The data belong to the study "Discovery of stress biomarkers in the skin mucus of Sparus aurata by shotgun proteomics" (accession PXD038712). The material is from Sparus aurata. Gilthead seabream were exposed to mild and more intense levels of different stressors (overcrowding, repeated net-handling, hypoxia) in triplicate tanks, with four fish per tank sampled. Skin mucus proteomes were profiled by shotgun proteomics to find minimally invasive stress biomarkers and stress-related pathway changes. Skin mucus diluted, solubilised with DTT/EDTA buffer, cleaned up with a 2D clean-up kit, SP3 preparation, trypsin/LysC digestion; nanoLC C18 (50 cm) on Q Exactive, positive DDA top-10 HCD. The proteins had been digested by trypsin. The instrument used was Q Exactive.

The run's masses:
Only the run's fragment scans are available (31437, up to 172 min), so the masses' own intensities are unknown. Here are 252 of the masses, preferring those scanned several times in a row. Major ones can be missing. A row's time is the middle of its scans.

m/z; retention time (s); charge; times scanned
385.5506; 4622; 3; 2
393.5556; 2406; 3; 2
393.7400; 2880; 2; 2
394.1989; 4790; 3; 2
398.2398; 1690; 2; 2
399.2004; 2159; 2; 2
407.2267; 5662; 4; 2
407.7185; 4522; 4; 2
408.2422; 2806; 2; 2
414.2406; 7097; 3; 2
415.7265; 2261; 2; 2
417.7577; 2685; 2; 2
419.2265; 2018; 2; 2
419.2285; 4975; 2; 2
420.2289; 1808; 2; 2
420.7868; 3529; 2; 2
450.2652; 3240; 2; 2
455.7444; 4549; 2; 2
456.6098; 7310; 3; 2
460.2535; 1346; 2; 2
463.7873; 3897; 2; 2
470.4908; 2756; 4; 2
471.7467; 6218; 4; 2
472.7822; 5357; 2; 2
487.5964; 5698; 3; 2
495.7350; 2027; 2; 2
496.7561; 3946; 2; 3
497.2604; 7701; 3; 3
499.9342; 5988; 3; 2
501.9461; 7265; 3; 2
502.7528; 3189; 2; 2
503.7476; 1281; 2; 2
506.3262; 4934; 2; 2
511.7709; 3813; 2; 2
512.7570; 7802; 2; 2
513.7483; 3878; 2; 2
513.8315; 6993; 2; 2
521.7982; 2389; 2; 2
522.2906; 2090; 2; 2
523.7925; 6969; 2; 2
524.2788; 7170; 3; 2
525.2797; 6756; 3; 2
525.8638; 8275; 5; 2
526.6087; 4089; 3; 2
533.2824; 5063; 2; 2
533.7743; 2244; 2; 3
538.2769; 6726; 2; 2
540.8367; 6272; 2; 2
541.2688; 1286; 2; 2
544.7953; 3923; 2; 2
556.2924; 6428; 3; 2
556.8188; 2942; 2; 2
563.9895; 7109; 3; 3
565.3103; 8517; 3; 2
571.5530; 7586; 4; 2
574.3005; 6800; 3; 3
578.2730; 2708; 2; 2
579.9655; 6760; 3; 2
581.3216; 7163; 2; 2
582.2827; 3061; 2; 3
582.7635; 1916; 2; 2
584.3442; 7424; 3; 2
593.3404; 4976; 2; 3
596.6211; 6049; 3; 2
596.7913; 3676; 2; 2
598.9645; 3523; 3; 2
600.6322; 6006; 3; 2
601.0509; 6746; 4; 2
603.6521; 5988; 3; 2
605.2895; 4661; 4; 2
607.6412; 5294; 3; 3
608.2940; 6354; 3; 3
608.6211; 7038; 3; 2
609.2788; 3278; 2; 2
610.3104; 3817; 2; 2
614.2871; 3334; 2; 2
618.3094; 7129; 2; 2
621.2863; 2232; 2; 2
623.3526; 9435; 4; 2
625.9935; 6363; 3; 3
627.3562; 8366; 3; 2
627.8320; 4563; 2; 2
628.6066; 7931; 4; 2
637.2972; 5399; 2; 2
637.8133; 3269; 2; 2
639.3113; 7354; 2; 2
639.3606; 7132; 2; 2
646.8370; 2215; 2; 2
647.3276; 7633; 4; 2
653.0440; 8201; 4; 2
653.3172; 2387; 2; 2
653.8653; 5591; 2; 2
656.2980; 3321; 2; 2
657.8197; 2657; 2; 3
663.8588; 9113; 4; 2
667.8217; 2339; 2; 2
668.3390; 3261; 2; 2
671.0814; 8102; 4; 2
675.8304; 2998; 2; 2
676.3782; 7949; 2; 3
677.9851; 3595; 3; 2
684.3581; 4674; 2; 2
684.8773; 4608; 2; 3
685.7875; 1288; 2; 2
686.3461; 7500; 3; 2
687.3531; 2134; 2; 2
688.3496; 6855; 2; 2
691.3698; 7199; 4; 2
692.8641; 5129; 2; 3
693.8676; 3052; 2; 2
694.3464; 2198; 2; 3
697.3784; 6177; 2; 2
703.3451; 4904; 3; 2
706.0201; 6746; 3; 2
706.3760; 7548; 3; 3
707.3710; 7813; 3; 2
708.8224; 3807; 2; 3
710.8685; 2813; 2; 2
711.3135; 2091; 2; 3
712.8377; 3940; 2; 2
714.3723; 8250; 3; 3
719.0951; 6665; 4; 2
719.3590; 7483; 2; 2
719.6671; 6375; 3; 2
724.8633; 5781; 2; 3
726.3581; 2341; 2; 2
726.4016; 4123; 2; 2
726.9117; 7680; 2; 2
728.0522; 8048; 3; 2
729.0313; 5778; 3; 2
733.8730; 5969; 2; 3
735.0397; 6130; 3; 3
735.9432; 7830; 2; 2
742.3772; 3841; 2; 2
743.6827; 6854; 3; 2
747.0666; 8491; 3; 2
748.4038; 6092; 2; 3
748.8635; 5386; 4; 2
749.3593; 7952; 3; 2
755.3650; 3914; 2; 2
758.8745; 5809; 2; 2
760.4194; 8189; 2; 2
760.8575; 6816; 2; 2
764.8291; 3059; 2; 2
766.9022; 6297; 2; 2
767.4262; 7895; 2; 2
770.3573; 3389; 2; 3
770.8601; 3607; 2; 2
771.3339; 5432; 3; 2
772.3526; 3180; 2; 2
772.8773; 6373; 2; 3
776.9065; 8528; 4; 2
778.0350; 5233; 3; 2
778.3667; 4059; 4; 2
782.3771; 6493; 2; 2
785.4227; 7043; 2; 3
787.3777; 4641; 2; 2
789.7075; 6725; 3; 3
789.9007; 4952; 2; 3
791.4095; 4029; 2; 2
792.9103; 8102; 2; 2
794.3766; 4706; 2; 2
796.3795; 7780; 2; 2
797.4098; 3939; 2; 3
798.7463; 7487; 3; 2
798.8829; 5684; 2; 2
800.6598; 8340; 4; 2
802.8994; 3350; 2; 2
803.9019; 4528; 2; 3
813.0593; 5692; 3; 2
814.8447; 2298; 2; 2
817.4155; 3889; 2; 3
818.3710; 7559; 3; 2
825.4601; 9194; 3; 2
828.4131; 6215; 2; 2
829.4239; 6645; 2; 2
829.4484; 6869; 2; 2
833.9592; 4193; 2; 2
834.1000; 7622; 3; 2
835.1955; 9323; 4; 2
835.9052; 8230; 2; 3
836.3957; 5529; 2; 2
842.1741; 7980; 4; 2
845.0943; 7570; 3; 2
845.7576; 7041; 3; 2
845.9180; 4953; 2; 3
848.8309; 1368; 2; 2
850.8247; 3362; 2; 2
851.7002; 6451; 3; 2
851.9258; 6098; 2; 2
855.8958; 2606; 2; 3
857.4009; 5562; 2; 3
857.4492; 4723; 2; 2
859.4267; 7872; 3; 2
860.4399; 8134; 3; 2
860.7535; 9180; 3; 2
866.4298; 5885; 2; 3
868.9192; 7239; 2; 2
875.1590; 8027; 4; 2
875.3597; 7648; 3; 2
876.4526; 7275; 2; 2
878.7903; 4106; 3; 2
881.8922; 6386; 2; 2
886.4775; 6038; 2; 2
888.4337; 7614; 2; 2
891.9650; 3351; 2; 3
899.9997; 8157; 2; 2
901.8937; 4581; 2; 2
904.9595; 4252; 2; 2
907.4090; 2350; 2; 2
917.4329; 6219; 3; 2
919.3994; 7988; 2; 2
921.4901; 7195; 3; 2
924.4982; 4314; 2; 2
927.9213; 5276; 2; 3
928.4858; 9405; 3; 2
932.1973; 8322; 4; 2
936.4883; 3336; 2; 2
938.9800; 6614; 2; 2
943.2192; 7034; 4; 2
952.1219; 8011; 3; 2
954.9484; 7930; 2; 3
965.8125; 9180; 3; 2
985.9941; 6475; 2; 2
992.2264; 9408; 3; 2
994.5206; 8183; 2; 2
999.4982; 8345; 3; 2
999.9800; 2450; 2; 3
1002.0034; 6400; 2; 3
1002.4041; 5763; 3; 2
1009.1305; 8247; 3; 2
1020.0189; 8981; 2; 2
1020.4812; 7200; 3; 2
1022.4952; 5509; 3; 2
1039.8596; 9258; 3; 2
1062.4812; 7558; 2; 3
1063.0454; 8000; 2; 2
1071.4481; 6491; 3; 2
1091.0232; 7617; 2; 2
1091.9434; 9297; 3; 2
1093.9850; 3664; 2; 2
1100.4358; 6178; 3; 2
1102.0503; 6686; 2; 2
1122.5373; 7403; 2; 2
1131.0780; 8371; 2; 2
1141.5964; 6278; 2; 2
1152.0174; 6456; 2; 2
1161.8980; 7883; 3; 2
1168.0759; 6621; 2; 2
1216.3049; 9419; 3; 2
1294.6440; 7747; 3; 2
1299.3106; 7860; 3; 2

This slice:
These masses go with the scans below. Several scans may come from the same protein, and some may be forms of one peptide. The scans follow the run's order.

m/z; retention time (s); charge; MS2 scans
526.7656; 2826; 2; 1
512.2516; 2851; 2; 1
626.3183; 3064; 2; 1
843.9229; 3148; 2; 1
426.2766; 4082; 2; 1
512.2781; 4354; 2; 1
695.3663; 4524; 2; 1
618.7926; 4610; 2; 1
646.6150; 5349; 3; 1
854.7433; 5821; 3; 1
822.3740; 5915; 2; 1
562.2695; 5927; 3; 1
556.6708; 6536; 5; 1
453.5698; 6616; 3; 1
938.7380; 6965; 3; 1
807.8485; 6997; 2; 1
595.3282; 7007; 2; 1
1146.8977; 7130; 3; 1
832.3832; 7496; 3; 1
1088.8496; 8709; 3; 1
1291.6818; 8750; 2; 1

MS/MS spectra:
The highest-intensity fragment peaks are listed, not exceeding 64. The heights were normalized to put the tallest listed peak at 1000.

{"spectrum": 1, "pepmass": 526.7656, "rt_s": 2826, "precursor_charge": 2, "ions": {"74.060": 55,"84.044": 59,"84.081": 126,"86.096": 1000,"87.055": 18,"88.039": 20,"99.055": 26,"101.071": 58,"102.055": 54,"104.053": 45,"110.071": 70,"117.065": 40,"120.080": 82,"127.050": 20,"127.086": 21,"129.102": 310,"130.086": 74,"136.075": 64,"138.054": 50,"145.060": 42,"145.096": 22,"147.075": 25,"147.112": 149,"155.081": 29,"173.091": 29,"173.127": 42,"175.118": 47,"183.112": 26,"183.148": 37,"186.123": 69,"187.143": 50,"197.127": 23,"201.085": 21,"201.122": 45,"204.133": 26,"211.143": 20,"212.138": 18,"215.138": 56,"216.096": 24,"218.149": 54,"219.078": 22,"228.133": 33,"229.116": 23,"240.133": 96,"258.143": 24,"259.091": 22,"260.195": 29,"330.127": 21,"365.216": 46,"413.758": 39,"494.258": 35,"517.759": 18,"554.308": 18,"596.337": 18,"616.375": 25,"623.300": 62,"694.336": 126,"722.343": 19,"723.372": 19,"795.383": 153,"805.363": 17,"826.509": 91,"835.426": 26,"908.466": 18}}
Peak assignments: 147.112 -> y1 | 218.149 -> y2 | 365.216 -> y3 | 494.258 -> y4 | 623.300 -> y5 | 694.336 -> y6 | 795.383 -> y7 | 908.466 -> y8 | 145.060 -> b2 | 258.143 -> b3 | 129.102 -> y1-H2O | 130.086 -> y1-NH3 | 201.122 -> y2-NH3 | 127.050 -> b2-H2O | 240.133 -> b3-H2O | 117.065 -> a2 | 517.759 -> prec-H2O++ | 145.096 -> int TA-CO | 155.081 -> int TA-H2O | 173.091 -> int TA | 187.143 -> int LT-CO | 197.127 -> int LT-H2O | 201.085 -> int AE | 215.138 -> int LT | 259.091 -> int EE | 330.127 -> int AEE | 74.060 -> imm. T | 84.044 -> imm. E-H2O | 84.081 -> imm. K-NH3 | 86.096 -> imm. L/I | 102.055 -> imm. E | 120.080 -> imm. F
Best hit: GSLTAEEFAK (prob. 99%)
From: Vacuolar protein-sorting-associated protein 36 (VPS36, A0A671VRP0)

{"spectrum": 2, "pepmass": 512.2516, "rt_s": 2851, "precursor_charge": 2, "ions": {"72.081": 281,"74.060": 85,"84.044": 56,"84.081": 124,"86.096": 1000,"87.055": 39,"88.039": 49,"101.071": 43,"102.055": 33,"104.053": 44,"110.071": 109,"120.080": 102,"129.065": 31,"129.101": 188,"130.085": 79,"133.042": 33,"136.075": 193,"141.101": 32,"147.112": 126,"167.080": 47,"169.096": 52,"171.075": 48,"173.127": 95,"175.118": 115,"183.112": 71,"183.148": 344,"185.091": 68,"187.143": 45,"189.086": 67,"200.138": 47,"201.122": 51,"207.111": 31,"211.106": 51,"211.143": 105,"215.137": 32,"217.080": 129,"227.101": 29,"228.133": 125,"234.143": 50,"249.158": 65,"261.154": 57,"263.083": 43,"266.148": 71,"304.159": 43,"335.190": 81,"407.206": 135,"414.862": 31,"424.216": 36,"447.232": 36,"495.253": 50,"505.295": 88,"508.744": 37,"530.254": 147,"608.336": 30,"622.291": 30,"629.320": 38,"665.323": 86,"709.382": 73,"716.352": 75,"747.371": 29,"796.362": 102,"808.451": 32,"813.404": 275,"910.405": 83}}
Peak assignments: 147.112 -> y1 | 234.143 -> y2 | 335.190 -> y3 | 505.295 -> y5 | 665.323 -> y6 | 796.362 -> y7 | 910.405 -> y8 | 228.133 -> b2 | 129.101 -> y1-H2O | 130.085 -> y1-NH3 | 211.106 -> b2-NH3 | 200.138 -> a2 | 74.060 -> imm. T | 84.081 -> imm. K-NH3 | 86.096 -> imm. L/I | 87.055 -> imm. N | 104.053 -> imm. M | 133.042 -> imm. C(cam)
Best hit: INMC(cam)GLTSK (prob. 99%)
From: Aspartate aminotransferase (GOT1, A0A671WT87)

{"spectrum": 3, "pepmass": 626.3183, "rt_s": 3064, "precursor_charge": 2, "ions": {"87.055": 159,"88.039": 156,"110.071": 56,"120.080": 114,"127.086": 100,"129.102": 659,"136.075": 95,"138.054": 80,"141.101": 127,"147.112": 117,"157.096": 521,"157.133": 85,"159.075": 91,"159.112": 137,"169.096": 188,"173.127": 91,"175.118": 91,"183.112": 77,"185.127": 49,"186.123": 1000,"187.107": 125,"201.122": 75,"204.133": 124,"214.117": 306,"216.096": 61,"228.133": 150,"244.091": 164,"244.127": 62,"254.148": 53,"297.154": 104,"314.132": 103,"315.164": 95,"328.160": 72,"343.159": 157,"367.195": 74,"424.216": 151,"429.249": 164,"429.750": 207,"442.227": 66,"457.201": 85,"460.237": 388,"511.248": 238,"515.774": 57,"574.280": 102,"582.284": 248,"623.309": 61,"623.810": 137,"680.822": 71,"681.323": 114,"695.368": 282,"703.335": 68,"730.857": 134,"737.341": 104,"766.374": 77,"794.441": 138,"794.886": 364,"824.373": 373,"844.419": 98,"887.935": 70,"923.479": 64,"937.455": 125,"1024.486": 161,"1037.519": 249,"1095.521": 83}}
Peak assignments: 147.112 -> y1 | 460.237 -> y4 | 574.280 -> y5 | 737.341 -> y6 | 824.373 -> y7 | 937.455 -> y8 | 1024.486 -> y9 | 1095.521 -> y10 | 157.096 -> b2 | 228.133 -> b3 | 315.164 -> b4 | 244.127 -> y2-H2O | 442.227 -> y4-H2O | 297.154 -> b4-H2O | 129.102 -> a2 | 314.132 -> int PTD | 87.055 -> imm. N | 88.039 -> imm. D | 136.075 -> imm. Y
Best hit: GVASLSYNPTDK (prob. 90%)
From: Olfactomedin-like (LOC115586035, A0A671WGU0)

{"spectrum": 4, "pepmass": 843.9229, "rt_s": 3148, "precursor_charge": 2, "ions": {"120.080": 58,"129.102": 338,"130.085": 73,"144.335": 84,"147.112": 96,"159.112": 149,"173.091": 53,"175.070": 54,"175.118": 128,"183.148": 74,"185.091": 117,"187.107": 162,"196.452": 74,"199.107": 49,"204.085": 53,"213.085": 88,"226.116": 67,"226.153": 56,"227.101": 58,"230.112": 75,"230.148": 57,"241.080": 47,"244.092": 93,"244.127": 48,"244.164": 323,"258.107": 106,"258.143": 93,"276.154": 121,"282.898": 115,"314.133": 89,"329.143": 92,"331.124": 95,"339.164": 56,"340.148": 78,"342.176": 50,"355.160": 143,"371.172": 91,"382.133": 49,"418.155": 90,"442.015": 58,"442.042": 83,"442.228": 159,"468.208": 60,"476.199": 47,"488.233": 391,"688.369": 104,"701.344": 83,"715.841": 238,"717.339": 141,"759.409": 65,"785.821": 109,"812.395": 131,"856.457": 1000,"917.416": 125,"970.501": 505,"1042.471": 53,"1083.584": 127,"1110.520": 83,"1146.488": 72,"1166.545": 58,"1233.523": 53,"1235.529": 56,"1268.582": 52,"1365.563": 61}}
Peak assignments: 175.118 -> y1 | 688.369 -> y6 | 759.409 -> y7 | 856.457 -> y8 | 970.501 -> y9 | 1083.584 -> y10 | 187.107 -> b2 | 476.199 -> b5 | 717.339 -> b7 | 1166.545 -> b12-H2O | 159.112 -> a2 | 226.116 -> int PAG | 331.124 -> int SDQ | 418.155 -> int SSDQ
Best hit: SVSSDQLNPAGQNLTR (prob. 99%)
From: Calmodulin regulated spectrin associated protein family member 3 (CAMSAP3, A0A671XFQ8)
Likely also present: DPTKPIC(cam)PEQMSNDAETQPDEK (3+, m/z 844.04): 147.112 -> y1 | 213.085 -> b2 | 276.154 -> y2 | 314.133 -> b3 | 442.228 -> b4 | 488.233 -> y4 | 812.395 -> b7 | 917.416 -> y8 | 1146.488 -> y10 | 1233.523 -> y11

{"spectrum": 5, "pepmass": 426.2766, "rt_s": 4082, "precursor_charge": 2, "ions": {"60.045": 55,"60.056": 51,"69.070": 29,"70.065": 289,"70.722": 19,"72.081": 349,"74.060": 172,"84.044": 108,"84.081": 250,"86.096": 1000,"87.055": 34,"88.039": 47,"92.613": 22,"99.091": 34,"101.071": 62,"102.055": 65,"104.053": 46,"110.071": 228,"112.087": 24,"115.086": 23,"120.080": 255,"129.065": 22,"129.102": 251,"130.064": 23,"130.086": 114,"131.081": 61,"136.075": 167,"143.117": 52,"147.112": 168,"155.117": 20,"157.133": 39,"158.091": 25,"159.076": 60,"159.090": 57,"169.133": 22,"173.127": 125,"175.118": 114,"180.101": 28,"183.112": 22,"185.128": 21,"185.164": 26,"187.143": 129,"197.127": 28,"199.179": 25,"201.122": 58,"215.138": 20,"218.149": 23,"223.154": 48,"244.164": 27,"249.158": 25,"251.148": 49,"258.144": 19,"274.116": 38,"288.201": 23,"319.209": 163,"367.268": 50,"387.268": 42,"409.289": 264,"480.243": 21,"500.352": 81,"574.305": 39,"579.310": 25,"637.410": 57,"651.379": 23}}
Peak assignments: 175.118 -> y1 | 288.201 -> y2 | 500.352 -> y4 | 637.410 -> y5 | 319.209 -> y5++ | 215.138 -> b2 | 158.091 -> y1-NH3 | 197.127 -> b2-H2O | 74.060 -> a1 | 187.143 -> a2 | 223.154 -> int IH-CO | 251.148 -> int IH | 72.081 -> imm. V | 86.096 -> imm. L/I | 110.071 -> imm. H | 112.087 -> imm. R-NH3
Best hit: TIHVLLR (prob. 80%)
From: Prostaglandin E synthase 3 like (ptges3l, A0A671U1R2), if the peptide is right

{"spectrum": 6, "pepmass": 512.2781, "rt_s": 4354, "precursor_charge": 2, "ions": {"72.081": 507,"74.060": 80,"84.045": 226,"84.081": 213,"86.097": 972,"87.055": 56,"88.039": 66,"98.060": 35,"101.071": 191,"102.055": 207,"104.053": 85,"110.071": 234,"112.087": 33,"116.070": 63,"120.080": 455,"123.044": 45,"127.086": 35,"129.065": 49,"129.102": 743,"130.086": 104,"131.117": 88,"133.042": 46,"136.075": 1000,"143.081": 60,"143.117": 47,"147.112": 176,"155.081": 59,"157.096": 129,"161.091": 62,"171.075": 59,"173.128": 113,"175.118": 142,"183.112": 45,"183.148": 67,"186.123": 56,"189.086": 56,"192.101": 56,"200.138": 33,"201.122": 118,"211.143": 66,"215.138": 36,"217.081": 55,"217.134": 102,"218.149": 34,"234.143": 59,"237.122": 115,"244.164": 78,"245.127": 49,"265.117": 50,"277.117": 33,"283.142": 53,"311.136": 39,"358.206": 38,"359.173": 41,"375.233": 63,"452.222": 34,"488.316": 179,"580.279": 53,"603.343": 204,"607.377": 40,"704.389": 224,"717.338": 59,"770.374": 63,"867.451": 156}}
Peak assignments: 175.118 -> y1 | 375.233 -> y3 | 488.316 -> y4 | 603.343 -> y5 | 704.389 -> y6 | 867.451 -> y7 | 157.096 -> b2 | 358.206 -> y3-NH3 | 129.102 -> a2 | 173.128 -> int LS-CO | 183.112 -> int LS-H2O | 189.086 -> int TD-CO | 201.122 -> int LS | 217.081 -> int TD | 237.122 -> int YT-CO | 265.117 -> int YT | 72.081 -> imm. V | 74.060 -> imm. T | 86.097 -> imm. L/I | 88.039 -> imm. D | 112.087 -> imm. R-NH3 | 136.075 -> imm. Y
Best hit: GVYTDLSLR (prob. 99%)
From: Olfactomedin-like (LOC115586035, A0A671WGU0)

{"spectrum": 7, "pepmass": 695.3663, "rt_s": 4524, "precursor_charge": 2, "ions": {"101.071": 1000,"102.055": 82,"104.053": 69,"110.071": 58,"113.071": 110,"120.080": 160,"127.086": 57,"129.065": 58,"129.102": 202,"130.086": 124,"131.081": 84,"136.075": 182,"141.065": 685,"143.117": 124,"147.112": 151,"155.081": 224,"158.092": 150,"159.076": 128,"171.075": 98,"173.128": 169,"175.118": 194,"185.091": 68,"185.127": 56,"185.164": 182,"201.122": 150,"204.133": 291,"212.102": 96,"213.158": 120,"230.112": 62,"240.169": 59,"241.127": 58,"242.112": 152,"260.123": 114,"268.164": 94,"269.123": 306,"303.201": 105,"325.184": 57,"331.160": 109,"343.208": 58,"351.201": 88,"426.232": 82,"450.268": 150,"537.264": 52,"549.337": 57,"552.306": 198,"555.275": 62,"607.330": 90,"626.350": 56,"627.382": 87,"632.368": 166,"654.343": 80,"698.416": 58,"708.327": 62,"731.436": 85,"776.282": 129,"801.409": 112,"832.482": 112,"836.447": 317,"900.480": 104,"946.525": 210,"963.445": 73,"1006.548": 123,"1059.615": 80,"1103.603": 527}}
Peak assignments: 147.112 -> y1 | 204.133 -> y2 | 303.201 -> y3 | 450.268 -> y4 | 549.337 -> y5 | 836.447 -> y8 | 1006.548 -> y10 | 1103.603 -> y11 | 552.306 -> y11++ | 159.076 -> b2 | 129.102 -> y1-H2O | 130.086 -> y1-NH3 | 607.330 -> y12-H2O++ | 141.065 -> b2-H2O | 269.123 -> b3-H2O | 537.264 -> b6-NH3 | 131.081 -> a2 | 268.164 -> int PGI | 325.184 -> int PGIG | 426.232 -> int PGIGT | 555.275 -> int PGIGTE | 101.071 -> imm. Q | 102.055 -> imm. E | 120.080 -> imm. F
Best hit: GTQPGIGTEVFVGK (prob. 90%)
From: Heterogeneous nuclear ribonucleoprotein R (HNRNPR, A0A671XCU2)

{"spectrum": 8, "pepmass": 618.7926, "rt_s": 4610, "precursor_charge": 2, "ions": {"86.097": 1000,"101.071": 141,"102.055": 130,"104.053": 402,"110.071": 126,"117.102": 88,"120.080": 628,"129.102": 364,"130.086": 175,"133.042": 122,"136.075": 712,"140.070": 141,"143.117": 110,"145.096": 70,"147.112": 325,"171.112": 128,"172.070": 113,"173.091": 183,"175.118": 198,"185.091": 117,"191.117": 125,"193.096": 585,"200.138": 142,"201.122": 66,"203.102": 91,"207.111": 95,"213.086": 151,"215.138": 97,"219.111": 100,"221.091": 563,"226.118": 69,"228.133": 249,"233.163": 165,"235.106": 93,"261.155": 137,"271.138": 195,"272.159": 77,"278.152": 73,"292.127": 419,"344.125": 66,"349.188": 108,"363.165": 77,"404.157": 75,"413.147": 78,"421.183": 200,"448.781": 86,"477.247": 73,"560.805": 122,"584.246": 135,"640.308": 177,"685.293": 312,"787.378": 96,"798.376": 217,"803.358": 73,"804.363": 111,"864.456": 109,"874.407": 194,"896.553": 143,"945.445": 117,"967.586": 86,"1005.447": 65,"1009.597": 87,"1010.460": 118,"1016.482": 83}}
Peak assignments: 147.112 -> y1 | 261.155 -> y2 | 421.183 -> y3 | 584.246 -> y4 | 685.293 -> y5 | 798.376 -> y6 | 945.445 -> y7 | 1016.482 -> y8 | 221.091 -> b2 | 292.127 -> b3 | 129.102 -> y1-H2O | 130.086 -> y1-NH3 | 404.157 -> y3-NH3 | 193.096 -> a2 | 191.117 -> int AF-CO | 207.111 -> int YA-CO | 215.138 -> int IT | 219.111 -> int AF | 235.106 -> int YA | 86.097 -> imm. L/I | 120.080 -> imm. F | 133.042 -> imm. C(cam) | 136.075 -> imm. Y
Best hit: GYAFITYC(cam)NK (prob. 99%)
From: Heterogeneous nuclear ribonucleoprotein R (HNRNPR, A0A671XCU2)

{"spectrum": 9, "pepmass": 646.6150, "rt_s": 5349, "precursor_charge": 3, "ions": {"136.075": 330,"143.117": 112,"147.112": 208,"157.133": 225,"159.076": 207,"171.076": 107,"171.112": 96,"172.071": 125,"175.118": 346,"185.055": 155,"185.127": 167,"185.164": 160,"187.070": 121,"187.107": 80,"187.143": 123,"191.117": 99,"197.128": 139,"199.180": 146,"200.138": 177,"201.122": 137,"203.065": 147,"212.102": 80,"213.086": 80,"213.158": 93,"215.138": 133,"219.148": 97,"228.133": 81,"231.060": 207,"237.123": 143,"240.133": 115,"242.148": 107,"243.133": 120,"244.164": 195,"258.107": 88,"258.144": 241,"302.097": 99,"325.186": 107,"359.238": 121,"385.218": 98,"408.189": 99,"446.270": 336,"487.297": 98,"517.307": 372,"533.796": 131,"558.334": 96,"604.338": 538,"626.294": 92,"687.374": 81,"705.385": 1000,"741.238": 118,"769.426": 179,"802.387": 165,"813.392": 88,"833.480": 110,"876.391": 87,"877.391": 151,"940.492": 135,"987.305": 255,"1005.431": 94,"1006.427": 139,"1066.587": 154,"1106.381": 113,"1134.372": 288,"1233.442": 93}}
Peak assignments: 175.118 -> y1 | 359.238 -> y3 | 446.270 -> y4 | 517.307 -> y5 | 604.338 -> y6 | 705.385 -> y7 | 231.060 -> b2 | 741.238 -> b7 | 987.305 -> b9 | 1134.372 -> b10 | 1233.442 -> b11 | 687.374 -> y7-H2O | 203.065 -> a2 | 1106.381 -> a10
Best hit: DDDSNGHMDFVTSASALR (prob. 99%)
From: Ubiquitin-like modifier-activating enzyme 6 (UBA6, A0A671UEJ7)

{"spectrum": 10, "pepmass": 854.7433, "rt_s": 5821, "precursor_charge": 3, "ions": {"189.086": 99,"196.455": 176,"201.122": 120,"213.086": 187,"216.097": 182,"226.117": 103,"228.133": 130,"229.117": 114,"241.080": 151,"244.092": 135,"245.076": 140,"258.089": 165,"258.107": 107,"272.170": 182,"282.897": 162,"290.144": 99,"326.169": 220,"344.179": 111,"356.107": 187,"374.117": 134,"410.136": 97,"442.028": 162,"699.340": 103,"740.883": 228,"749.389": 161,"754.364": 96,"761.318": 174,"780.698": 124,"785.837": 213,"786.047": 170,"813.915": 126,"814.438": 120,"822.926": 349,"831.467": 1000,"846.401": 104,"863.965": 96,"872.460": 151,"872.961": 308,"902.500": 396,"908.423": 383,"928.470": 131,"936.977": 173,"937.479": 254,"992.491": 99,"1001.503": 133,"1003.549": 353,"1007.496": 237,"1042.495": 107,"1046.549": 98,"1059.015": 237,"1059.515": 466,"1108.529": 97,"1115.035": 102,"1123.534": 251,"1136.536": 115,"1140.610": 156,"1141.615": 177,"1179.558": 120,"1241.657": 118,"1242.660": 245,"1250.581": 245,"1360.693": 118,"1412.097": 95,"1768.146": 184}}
Peak assignments: 831.467 -> y7 | 902.500 -> y8 | 1003.549 -> y9 | 1140.610 -> y10 | 1241.657 -> y11 | 749.389 -> y13++ | 822.926 -> y14++ | 872.460 -> y15++ | 936.977 -> y16++ | 1001.503 -> y17++ | 1059.015 -> y18++ | 1123.534 -> y19++ | 189.086 -> b2 | 814.438 -> y7-NH3 | 740.883 -> y13-NH3++ | 813.915 -> y14-H2O++ | 928.470 -> y16-NH3++ | 992.491 -> y17-H2O++ | 356.107 -> int EDE-H2O | 374.117 -> int EDE | 872.961 -> y15++ isotope | 937.479 -> y16++ isotope | 1059.515 -> y18++ isotope | 1141.615 -> y10 isotope
Best hit: TSQEDEEVFQQTHTAPPTTLFR (prob. 99%)
From: Mitochondrial tRNA-specific 2-thiouridylase 1 (TRMU, A0A671YST6)

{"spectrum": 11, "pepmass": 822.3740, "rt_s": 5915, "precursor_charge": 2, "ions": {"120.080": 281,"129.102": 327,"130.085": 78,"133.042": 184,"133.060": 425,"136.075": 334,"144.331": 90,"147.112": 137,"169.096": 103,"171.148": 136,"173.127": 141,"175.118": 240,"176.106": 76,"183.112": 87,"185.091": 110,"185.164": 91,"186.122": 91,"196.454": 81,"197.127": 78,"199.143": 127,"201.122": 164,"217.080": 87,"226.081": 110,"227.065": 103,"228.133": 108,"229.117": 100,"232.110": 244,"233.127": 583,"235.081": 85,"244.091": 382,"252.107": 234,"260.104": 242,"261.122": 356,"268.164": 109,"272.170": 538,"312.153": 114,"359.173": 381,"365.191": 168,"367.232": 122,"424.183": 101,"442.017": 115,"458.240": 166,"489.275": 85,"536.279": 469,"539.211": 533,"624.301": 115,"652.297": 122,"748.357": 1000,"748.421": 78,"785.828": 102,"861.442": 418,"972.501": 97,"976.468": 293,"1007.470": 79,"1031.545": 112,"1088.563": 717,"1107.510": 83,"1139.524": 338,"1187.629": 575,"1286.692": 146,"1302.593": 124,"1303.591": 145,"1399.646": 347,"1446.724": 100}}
Peak assignments: none
Best hit: none found

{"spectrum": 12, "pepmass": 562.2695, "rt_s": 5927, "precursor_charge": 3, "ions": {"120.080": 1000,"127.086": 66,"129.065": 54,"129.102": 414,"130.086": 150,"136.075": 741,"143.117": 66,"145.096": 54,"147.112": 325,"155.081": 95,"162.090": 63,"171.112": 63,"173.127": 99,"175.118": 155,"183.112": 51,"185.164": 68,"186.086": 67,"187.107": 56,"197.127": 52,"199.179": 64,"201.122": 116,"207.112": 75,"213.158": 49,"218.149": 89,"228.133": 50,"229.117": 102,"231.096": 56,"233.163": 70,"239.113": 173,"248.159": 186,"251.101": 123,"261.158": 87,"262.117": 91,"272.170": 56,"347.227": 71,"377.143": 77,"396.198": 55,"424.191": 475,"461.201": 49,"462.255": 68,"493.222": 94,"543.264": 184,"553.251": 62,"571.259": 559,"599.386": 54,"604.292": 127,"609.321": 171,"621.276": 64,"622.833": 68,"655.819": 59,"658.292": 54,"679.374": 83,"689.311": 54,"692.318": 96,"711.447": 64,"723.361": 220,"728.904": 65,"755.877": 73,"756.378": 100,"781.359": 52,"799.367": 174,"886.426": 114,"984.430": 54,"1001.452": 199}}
Peak assignments: 147.112 -> y1 | 248.159 -> y2 | 347.227 -> y3 | 462.255 -> y4 | 609.321 -> y5 | 723.361 -> y6 | 886.426 -> y7 | 1001.452 -> y8 | 239.113 -> b2 | 424.191 -> b4 | 571.259 -> b5 | 799.367 -> b7 | 129.102 -> y1-H2O | 130.086 -> y1-NH3 | 984.430 -> y8-NH3 | 553.251 -> b5-H2O | 781.359 -> b7-H2O | 396.198 -> a4 | 543.264 -> a5 | 173.127 -> int VT-CO | 183.112 -> int VT-H2O | 186.086 -> int GQ | 201.122 -> int VT | 229.117 -> int LD | 233.163 -> int FL-CO | 261.158 -> int FL | 262.117 -> int NF | 377.143 -> int NFD | 120.080 -> imm. F | 136.075 -> imm. Y
Best hit: HTGQFLDYNFDVTK (prob. 99%)
From: Propionate--CoA ligase (ACSS2, A0A671Z0X7)

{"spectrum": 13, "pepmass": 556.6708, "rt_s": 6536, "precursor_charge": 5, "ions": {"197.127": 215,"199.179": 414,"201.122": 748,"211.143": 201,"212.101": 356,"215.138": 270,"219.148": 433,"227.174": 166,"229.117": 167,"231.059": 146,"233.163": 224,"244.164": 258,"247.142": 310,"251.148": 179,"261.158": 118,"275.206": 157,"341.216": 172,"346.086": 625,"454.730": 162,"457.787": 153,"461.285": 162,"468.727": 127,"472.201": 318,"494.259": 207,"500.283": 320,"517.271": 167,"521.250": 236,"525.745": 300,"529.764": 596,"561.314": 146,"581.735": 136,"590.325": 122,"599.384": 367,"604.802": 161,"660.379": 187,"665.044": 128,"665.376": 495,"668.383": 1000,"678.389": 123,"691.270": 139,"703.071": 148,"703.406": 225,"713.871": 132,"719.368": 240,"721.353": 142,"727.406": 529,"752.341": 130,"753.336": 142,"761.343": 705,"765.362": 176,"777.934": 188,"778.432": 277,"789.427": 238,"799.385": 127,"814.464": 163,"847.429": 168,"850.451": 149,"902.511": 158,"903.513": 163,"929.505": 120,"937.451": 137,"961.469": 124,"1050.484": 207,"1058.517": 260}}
Peak assignments: 275.206 -> y2 | 461.285 -> y3 | 590.325 -> y4 | 719.368 -> y5 | 847.429 -> y6 | 961.469 -> y7 | 1058.517 -> y8 | 529.764 -> y8++ | 765.362 -> y13++ | 201.122 -> b2 | 521.250 -> y8-NH3++
Best hit: SIFVLHAC(cam)AHNPTGTDPNQEEWKK (prob. 90%)
From: Aspartate aminotransferase (GOT1, A0A671WT87)

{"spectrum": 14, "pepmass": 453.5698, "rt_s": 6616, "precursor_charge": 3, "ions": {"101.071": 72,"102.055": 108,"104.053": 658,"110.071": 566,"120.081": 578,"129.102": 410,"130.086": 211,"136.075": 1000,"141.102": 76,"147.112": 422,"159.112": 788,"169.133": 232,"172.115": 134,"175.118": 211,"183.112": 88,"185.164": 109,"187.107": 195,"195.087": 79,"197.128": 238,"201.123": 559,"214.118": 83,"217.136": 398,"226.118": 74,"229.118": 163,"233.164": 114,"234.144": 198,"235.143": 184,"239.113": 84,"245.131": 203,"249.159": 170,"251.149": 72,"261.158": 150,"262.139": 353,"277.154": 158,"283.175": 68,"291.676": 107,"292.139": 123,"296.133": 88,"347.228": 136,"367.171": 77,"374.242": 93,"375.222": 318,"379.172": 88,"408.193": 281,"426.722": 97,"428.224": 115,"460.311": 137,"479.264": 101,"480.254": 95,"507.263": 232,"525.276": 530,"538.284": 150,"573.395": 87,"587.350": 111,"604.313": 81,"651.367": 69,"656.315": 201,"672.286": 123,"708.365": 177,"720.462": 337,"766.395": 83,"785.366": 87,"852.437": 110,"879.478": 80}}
Peak assignments: 147.112 -> y1 | 234.144 -> y2 | 428.224 -> y4 | 525.276 -> y5 | 656.315 -> y6 | 852.437 -> y8 | 426.722 -> y8++ | 245.131 -> b2 | 408.193 -> b3 | 507.263 -> b4 | 604.313 -> b5 | 129.102 -> y1-H2O | 130.086 -> y1-NH3 | 217.136 -> a2 | 479.264 -> a4 | 292.139 -> int PGH | 379.172 -> int PGHS | 104.053 -> imm. M | 110.071 -> imm. H | 136.075 -> imm. Y
Best hit: MLYVPVMPGHSK (prob. 99%)
From: Ubiquitin-like modifier-activating enzyme 6 (UBA6, A0A671UEJ7)

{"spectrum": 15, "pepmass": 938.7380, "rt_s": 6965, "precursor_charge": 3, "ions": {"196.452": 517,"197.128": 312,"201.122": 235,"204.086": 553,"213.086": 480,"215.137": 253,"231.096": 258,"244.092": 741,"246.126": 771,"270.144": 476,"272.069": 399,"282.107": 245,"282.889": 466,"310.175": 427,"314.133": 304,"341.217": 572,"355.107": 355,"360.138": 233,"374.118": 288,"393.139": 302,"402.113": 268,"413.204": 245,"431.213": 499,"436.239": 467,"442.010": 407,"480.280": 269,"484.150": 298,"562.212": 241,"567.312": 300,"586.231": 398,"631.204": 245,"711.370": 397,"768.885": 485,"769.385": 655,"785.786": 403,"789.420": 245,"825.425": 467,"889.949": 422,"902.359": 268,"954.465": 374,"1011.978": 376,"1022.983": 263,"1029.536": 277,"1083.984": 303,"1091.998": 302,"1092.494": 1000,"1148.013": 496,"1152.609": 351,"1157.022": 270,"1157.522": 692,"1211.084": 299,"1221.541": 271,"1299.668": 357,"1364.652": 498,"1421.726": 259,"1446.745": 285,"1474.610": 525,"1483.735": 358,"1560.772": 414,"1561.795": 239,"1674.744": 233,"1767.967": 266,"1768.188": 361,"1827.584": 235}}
Peak assignments: none
Best hit: no peptide assigned

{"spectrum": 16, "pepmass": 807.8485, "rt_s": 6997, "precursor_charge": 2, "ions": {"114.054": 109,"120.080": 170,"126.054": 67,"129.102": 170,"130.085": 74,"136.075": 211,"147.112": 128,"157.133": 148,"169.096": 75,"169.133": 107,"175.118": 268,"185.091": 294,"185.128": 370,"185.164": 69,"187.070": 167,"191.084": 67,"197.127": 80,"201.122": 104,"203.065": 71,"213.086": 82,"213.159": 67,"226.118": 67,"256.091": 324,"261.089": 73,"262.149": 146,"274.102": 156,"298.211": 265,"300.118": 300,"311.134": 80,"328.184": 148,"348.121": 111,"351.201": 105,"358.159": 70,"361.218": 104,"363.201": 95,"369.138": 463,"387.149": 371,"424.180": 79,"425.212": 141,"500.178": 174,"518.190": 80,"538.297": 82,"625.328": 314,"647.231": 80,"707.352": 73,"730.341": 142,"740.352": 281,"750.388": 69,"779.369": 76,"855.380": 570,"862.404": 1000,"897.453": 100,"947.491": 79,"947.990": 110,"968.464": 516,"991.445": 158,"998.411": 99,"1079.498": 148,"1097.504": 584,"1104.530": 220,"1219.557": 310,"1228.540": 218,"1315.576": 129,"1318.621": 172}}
Peak assignments: 175.118 -> y1 | 262.149 -> y2 | 425.212 -> y3 | 538.297 -> y4 | 625.328 -> y5 | 740.352 -> y6 | 855.380 -> y7 | 968.464 -> y8 | 1097.504 -> y9 | 1228.540 -> y10 | 1315.576 -> y11 | 114.054 -> b1 | 185.091 -> b2 | 300.118 -> b3 | 387.149 -> b4 | 518.190 -> b5 | 647.231 -> b6 | 1079.498 -> y9-H2O | 369.138 -> b4-H2O | 500.178 -> b5-H2O | 187.070 -> int AD | 201.122 -> int SL | 203.065 -> int DS | 256.091 -> int ADS-H2O | 261.089 -> int ME | 274.102 -> int ADS | 348.121 -> int SME | 358.159 -> int EID | 136.075 -> imm. Y
Best hit: (ac)-AADSMEIDDSLYSR (prob. 99%)
From: Ubiquitin-like modifier-activating enzyme 6 (UBA6, A0A671UEJ7)
Likely also present: ALLVDLEPGTMDSVR (2+, m/z 808.42): 185.128 -> b2 | 298.211 -> b3 | 361.218 -> y3 | 862.404 -> y8 | 991.445 -> y9 | 1104.530 -> y10 | 1219.557 -> y11 | 1318.621 -> y12

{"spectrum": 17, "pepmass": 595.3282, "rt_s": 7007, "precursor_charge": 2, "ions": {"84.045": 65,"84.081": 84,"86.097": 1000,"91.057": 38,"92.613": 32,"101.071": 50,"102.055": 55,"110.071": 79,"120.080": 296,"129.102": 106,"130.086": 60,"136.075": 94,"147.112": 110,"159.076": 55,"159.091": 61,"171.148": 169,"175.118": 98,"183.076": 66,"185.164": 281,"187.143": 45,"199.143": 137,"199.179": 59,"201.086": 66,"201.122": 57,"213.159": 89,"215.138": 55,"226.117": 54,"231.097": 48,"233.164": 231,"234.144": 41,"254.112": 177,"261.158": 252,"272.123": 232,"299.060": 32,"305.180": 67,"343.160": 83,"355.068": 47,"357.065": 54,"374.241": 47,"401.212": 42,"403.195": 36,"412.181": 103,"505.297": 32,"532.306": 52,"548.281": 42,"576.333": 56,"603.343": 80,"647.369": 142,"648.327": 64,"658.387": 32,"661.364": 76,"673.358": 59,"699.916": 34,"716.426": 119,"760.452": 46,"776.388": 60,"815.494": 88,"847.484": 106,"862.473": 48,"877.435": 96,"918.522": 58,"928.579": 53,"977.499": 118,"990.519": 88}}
Peak assignments: 147.112 -> y1 | 234.144 -> y2 | 305.180 -> y3 | 505.297 -> y5 | 576.333 -> y6 | 647.369 -> y7 | 760.452 -> y8 | 847.484 -> y9 | 918.522 -> y10 | 201.086 -> b2 | 272.123 -> b3 | 343.160 -> b4 | 129.102 -> y1-H2O | 130.086 -> y1-NH3 | 183.076 -> b2-H2O | 254.112 -> b3-H2O | 412.181 -> b5-H2O | 84.081 -> imm. K-NH3 | 86.097 -> imm. L/I
Best hit: (ac)-ASAASIAASIASK (prob. 90%)
From: Phosphatidylinositol 5-phosphate 4-kinase type-2 alpha (PIP4K2A, A0A671WBN8)

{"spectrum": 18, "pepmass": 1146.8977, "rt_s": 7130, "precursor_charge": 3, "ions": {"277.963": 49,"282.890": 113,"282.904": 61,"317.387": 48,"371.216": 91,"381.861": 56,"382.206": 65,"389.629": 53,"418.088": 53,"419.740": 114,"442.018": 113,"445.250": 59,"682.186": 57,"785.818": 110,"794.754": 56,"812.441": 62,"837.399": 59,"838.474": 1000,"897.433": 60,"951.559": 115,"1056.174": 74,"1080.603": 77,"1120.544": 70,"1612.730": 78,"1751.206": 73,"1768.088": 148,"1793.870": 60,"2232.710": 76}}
Peak assignments: 371.216 -> y7++ | 838.474 -> y8 | 419.740 -> y8++ | 951.559 -> y9 | 1080.603 -> y10 | 1120.544 -> b10 | 1793.870 -> b17 | 897.433 -> b17++ | 382.206 -> b4-H2O
Best hit: NLTAQNNQHVTATTLDAFSSDEELPPPVVSSR (prob. 60%)
From: Thymopoietin a (tmpoa, A0A671V601), if the peptide is right

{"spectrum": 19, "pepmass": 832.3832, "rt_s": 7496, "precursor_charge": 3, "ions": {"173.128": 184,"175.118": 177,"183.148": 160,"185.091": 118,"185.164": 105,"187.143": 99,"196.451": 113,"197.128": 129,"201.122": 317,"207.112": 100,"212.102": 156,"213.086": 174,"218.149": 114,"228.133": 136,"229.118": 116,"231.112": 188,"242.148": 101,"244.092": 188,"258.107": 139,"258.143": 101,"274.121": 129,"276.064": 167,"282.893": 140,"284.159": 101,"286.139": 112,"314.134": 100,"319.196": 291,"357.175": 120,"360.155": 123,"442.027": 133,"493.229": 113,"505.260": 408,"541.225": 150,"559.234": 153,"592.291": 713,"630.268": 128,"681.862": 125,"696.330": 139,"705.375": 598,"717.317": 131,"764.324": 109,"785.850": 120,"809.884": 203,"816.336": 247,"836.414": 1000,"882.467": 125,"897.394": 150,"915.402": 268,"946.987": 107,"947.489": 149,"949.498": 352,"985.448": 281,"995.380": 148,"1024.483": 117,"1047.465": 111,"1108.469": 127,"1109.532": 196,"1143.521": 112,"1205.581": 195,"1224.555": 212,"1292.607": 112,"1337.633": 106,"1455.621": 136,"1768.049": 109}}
Peak assignments: none
Best hit: unidentified

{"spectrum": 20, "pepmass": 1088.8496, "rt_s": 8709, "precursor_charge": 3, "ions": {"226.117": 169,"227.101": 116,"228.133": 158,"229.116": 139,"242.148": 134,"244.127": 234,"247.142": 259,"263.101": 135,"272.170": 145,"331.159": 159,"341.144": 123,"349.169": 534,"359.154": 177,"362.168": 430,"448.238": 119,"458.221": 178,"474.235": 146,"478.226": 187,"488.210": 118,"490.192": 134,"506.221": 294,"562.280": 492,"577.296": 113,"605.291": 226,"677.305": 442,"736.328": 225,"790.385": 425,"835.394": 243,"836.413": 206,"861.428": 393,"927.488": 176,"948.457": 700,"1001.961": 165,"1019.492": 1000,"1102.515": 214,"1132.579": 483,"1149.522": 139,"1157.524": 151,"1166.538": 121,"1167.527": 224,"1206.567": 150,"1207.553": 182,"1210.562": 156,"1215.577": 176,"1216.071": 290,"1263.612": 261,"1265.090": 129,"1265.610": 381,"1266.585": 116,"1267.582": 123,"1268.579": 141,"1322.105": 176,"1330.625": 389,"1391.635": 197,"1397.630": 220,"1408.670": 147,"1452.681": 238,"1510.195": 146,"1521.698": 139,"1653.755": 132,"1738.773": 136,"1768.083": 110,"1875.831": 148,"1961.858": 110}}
Peak assignments: 349.169 -> y3 | 448.238 -> y4 | 562.280 -> y5 | 677.305 -> y6 | 790.385 -> y7 | 861.428 -> y8 | 948.457 -> y9 | 1019.492 -> y10 | 1132.579 -> y11 | 1263.612 -> y12 | 1521.698 -> y14 | 1961.858 -> y18 | 1215.577 -> y22++ | 1265.090 -> y23++ | 1330.625 -> y24++ | 1408.670 -> y26++ | 247.142 -> b2 | 362.168 -> b3 | 506.221 -> b5 | 605.291 -> b6 | 736.328 -> b7 | 835.394 -> b8 | 244.127 -> y2-H2O | 331.159 -> y3-H2O | 1157.524 -> y21-NH3++ | 1206.567 -> y22-H2O++ | 1322.105 -> y24-NH3++ | 488.210 -> b5-H2O | 478.226 -> a5 | 577.296 -> a6 | 228.133 -> int VQ | 229.116 -> int LD | 242.148 -> int QL | 263.101 -> int FD | 359.154 -> int DSGV | 1216.071 -> y22++ isotope
Best hit: VFDSGVMVVQLQSHSEEEMIASALDNVSDK (prob. 99%)
From: Vacuolar protein-sorting-associated protein 36 (VPS36, A0A671VRP0)

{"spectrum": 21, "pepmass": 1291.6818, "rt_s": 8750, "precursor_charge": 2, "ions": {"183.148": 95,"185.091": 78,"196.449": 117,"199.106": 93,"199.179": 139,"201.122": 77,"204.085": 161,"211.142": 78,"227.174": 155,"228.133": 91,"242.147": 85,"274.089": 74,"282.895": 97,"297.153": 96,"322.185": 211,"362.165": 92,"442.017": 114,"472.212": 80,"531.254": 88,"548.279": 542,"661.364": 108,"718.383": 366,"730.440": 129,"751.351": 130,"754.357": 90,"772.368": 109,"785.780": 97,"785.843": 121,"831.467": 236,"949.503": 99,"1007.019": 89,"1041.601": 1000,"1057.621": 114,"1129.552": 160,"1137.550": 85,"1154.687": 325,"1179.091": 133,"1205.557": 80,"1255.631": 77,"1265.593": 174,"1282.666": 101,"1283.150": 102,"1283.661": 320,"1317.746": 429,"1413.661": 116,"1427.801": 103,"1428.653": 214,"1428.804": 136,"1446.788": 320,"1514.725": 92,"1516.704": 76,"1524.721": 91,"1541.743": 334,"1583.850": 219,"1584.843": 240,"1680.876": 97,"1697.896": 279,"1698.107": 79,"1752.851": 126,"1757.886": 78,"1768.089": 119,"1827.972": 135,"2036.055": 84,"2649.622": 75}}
Peak assignments: 322.185 -> y2 | 548.279 -> y4 | 661.364 -> y5 | 718.383 -> y6 | 831.467 -> y7 | 1041.601 -> y9 | 1154.687 -> y10 | 1317.746 -> y11 | 1446.788 -> y12 | 1583.850 -> y13 | 1697.896 -> y14 | 949.503 -> y16++ | 1007.019 -> y17++ | 227.174 -> b2 | 772.368 -> b7 | 1265.593 -> b11 | 1428.653 -> b12 | 1541.743 -> b13 | 531.254 -> y4-NH3 | 1680.876 -> y14-NH3 | 754.357 -> b7-H2O | 1524.721 -> b13-NH3 | 199.179 -> a2 | 1282.666 -> prec-H2O++ | 1283.150 -> prec-NH3++ | 183.148 -> int LP-CO | 201.122 -> int SL | 211.142 -> int LP | 228.133 -> int LN | 1584.843 -> y13 isotope
Best hit: LIVEDDSLNHEYLPILGLPEFR (prob. 99%)
From: Aspartate aminotransferase (GOT1, A0A671WT87)

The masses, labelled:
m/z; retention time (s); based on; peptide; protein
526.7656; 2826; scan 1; GSLTAEEFAK; VPS36
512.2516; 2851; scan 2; INMC(cam)GLTSK; GOT1
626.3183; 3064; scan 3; GVASLSYNPTDK; Olfactomedin-like (A0A671WGU0)
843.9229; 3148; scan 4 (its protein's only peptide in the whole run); SVSSDQLNPAGQNLTR; CAMSAP3 (rests on one peptide)
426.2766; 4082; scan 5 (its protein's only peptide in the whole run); TIHVLLR (uncertain); ptges3l, if the peptide is right (rests on one peptide)
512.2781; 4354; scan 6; GVYTDLSLR; Olfactomedin-like (A0A671WGU0)
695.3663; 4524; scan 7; GTQPGIGTEVFVGK; HNRNPR
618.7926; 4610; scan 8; GYAFITYC(cam)NK; HNRNPR
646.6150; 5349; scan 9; DDDSNGHMDFVTSASALR; UBA6
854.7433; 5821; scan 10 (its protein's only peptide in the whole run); TSQEDEEVFQQTHTAPPTTLFR; TRMU (rests on one peptide)
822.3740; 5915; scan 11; unknown; -
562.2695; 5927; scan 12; HTGQFLDYNFDVTK; ACSS2
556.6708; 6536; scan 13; SIFVLHAC(cam)AHNPTGTDPNQEEWKK; GOT1
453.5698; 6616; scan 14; MLYVPVMPGHSK; UBA6
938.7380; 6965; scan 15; unknown; -
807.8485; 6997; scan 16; (ac)-AADSMEIDDSLYSR; UBA6
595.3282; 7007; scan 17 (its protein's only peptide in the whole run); (ac)-ASAASIAASIASK; PIP4K2A (rests on one peptide)
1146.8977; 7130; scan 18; NLTAQNNQHVTATTLDAFSSDEELPPPVVSSR (uncertain); tmpoa, if the peptide is right
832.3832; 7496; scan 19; unknown; -
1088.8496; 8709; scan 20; VFDSGVMVVQLQSHSEEEMIASALDNVSDK; VPS36
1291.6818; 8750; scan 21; LIVEDDSLNHEYLPILGLPEFR; GOT1

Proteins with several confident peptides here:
- Scans 1 and 20: 2 peptides of Vacuolar protein-sorting-associated protein 36 (VPS36, A0A671VRP0). These scans cover residues 305-344 of its 403 residues.
- Scans 2, 13 and 21: 3 peptides of Aspartate aminotransferase (GOT1, A0A671WT87). These scans cover residues 61-82, 186-209 and 389-397 of its 414 residues.
- Scans 3 and 6: 2 peptides of Olfactomedin-like (LOC115586035, A0A671WGU0). These scans cover residues 100-108 and 437-448 of its 465 residues.
- Scans 7 and 8: 2 peptides of Heterogeneous nuclear ribonucleoprotein R (HNRNPR, A0A671XCU2). These scans cover residues 166-179 and 215-224 of its 620 residues.
- Scans 9, 14 and 16: 3 peptides of Ubiquitin-like modifier-activating enzyme 6 (UBA6, A0A671UEJ7). These scans cover residues 2-15, 812-829 and 952-963 of its 1014 residues.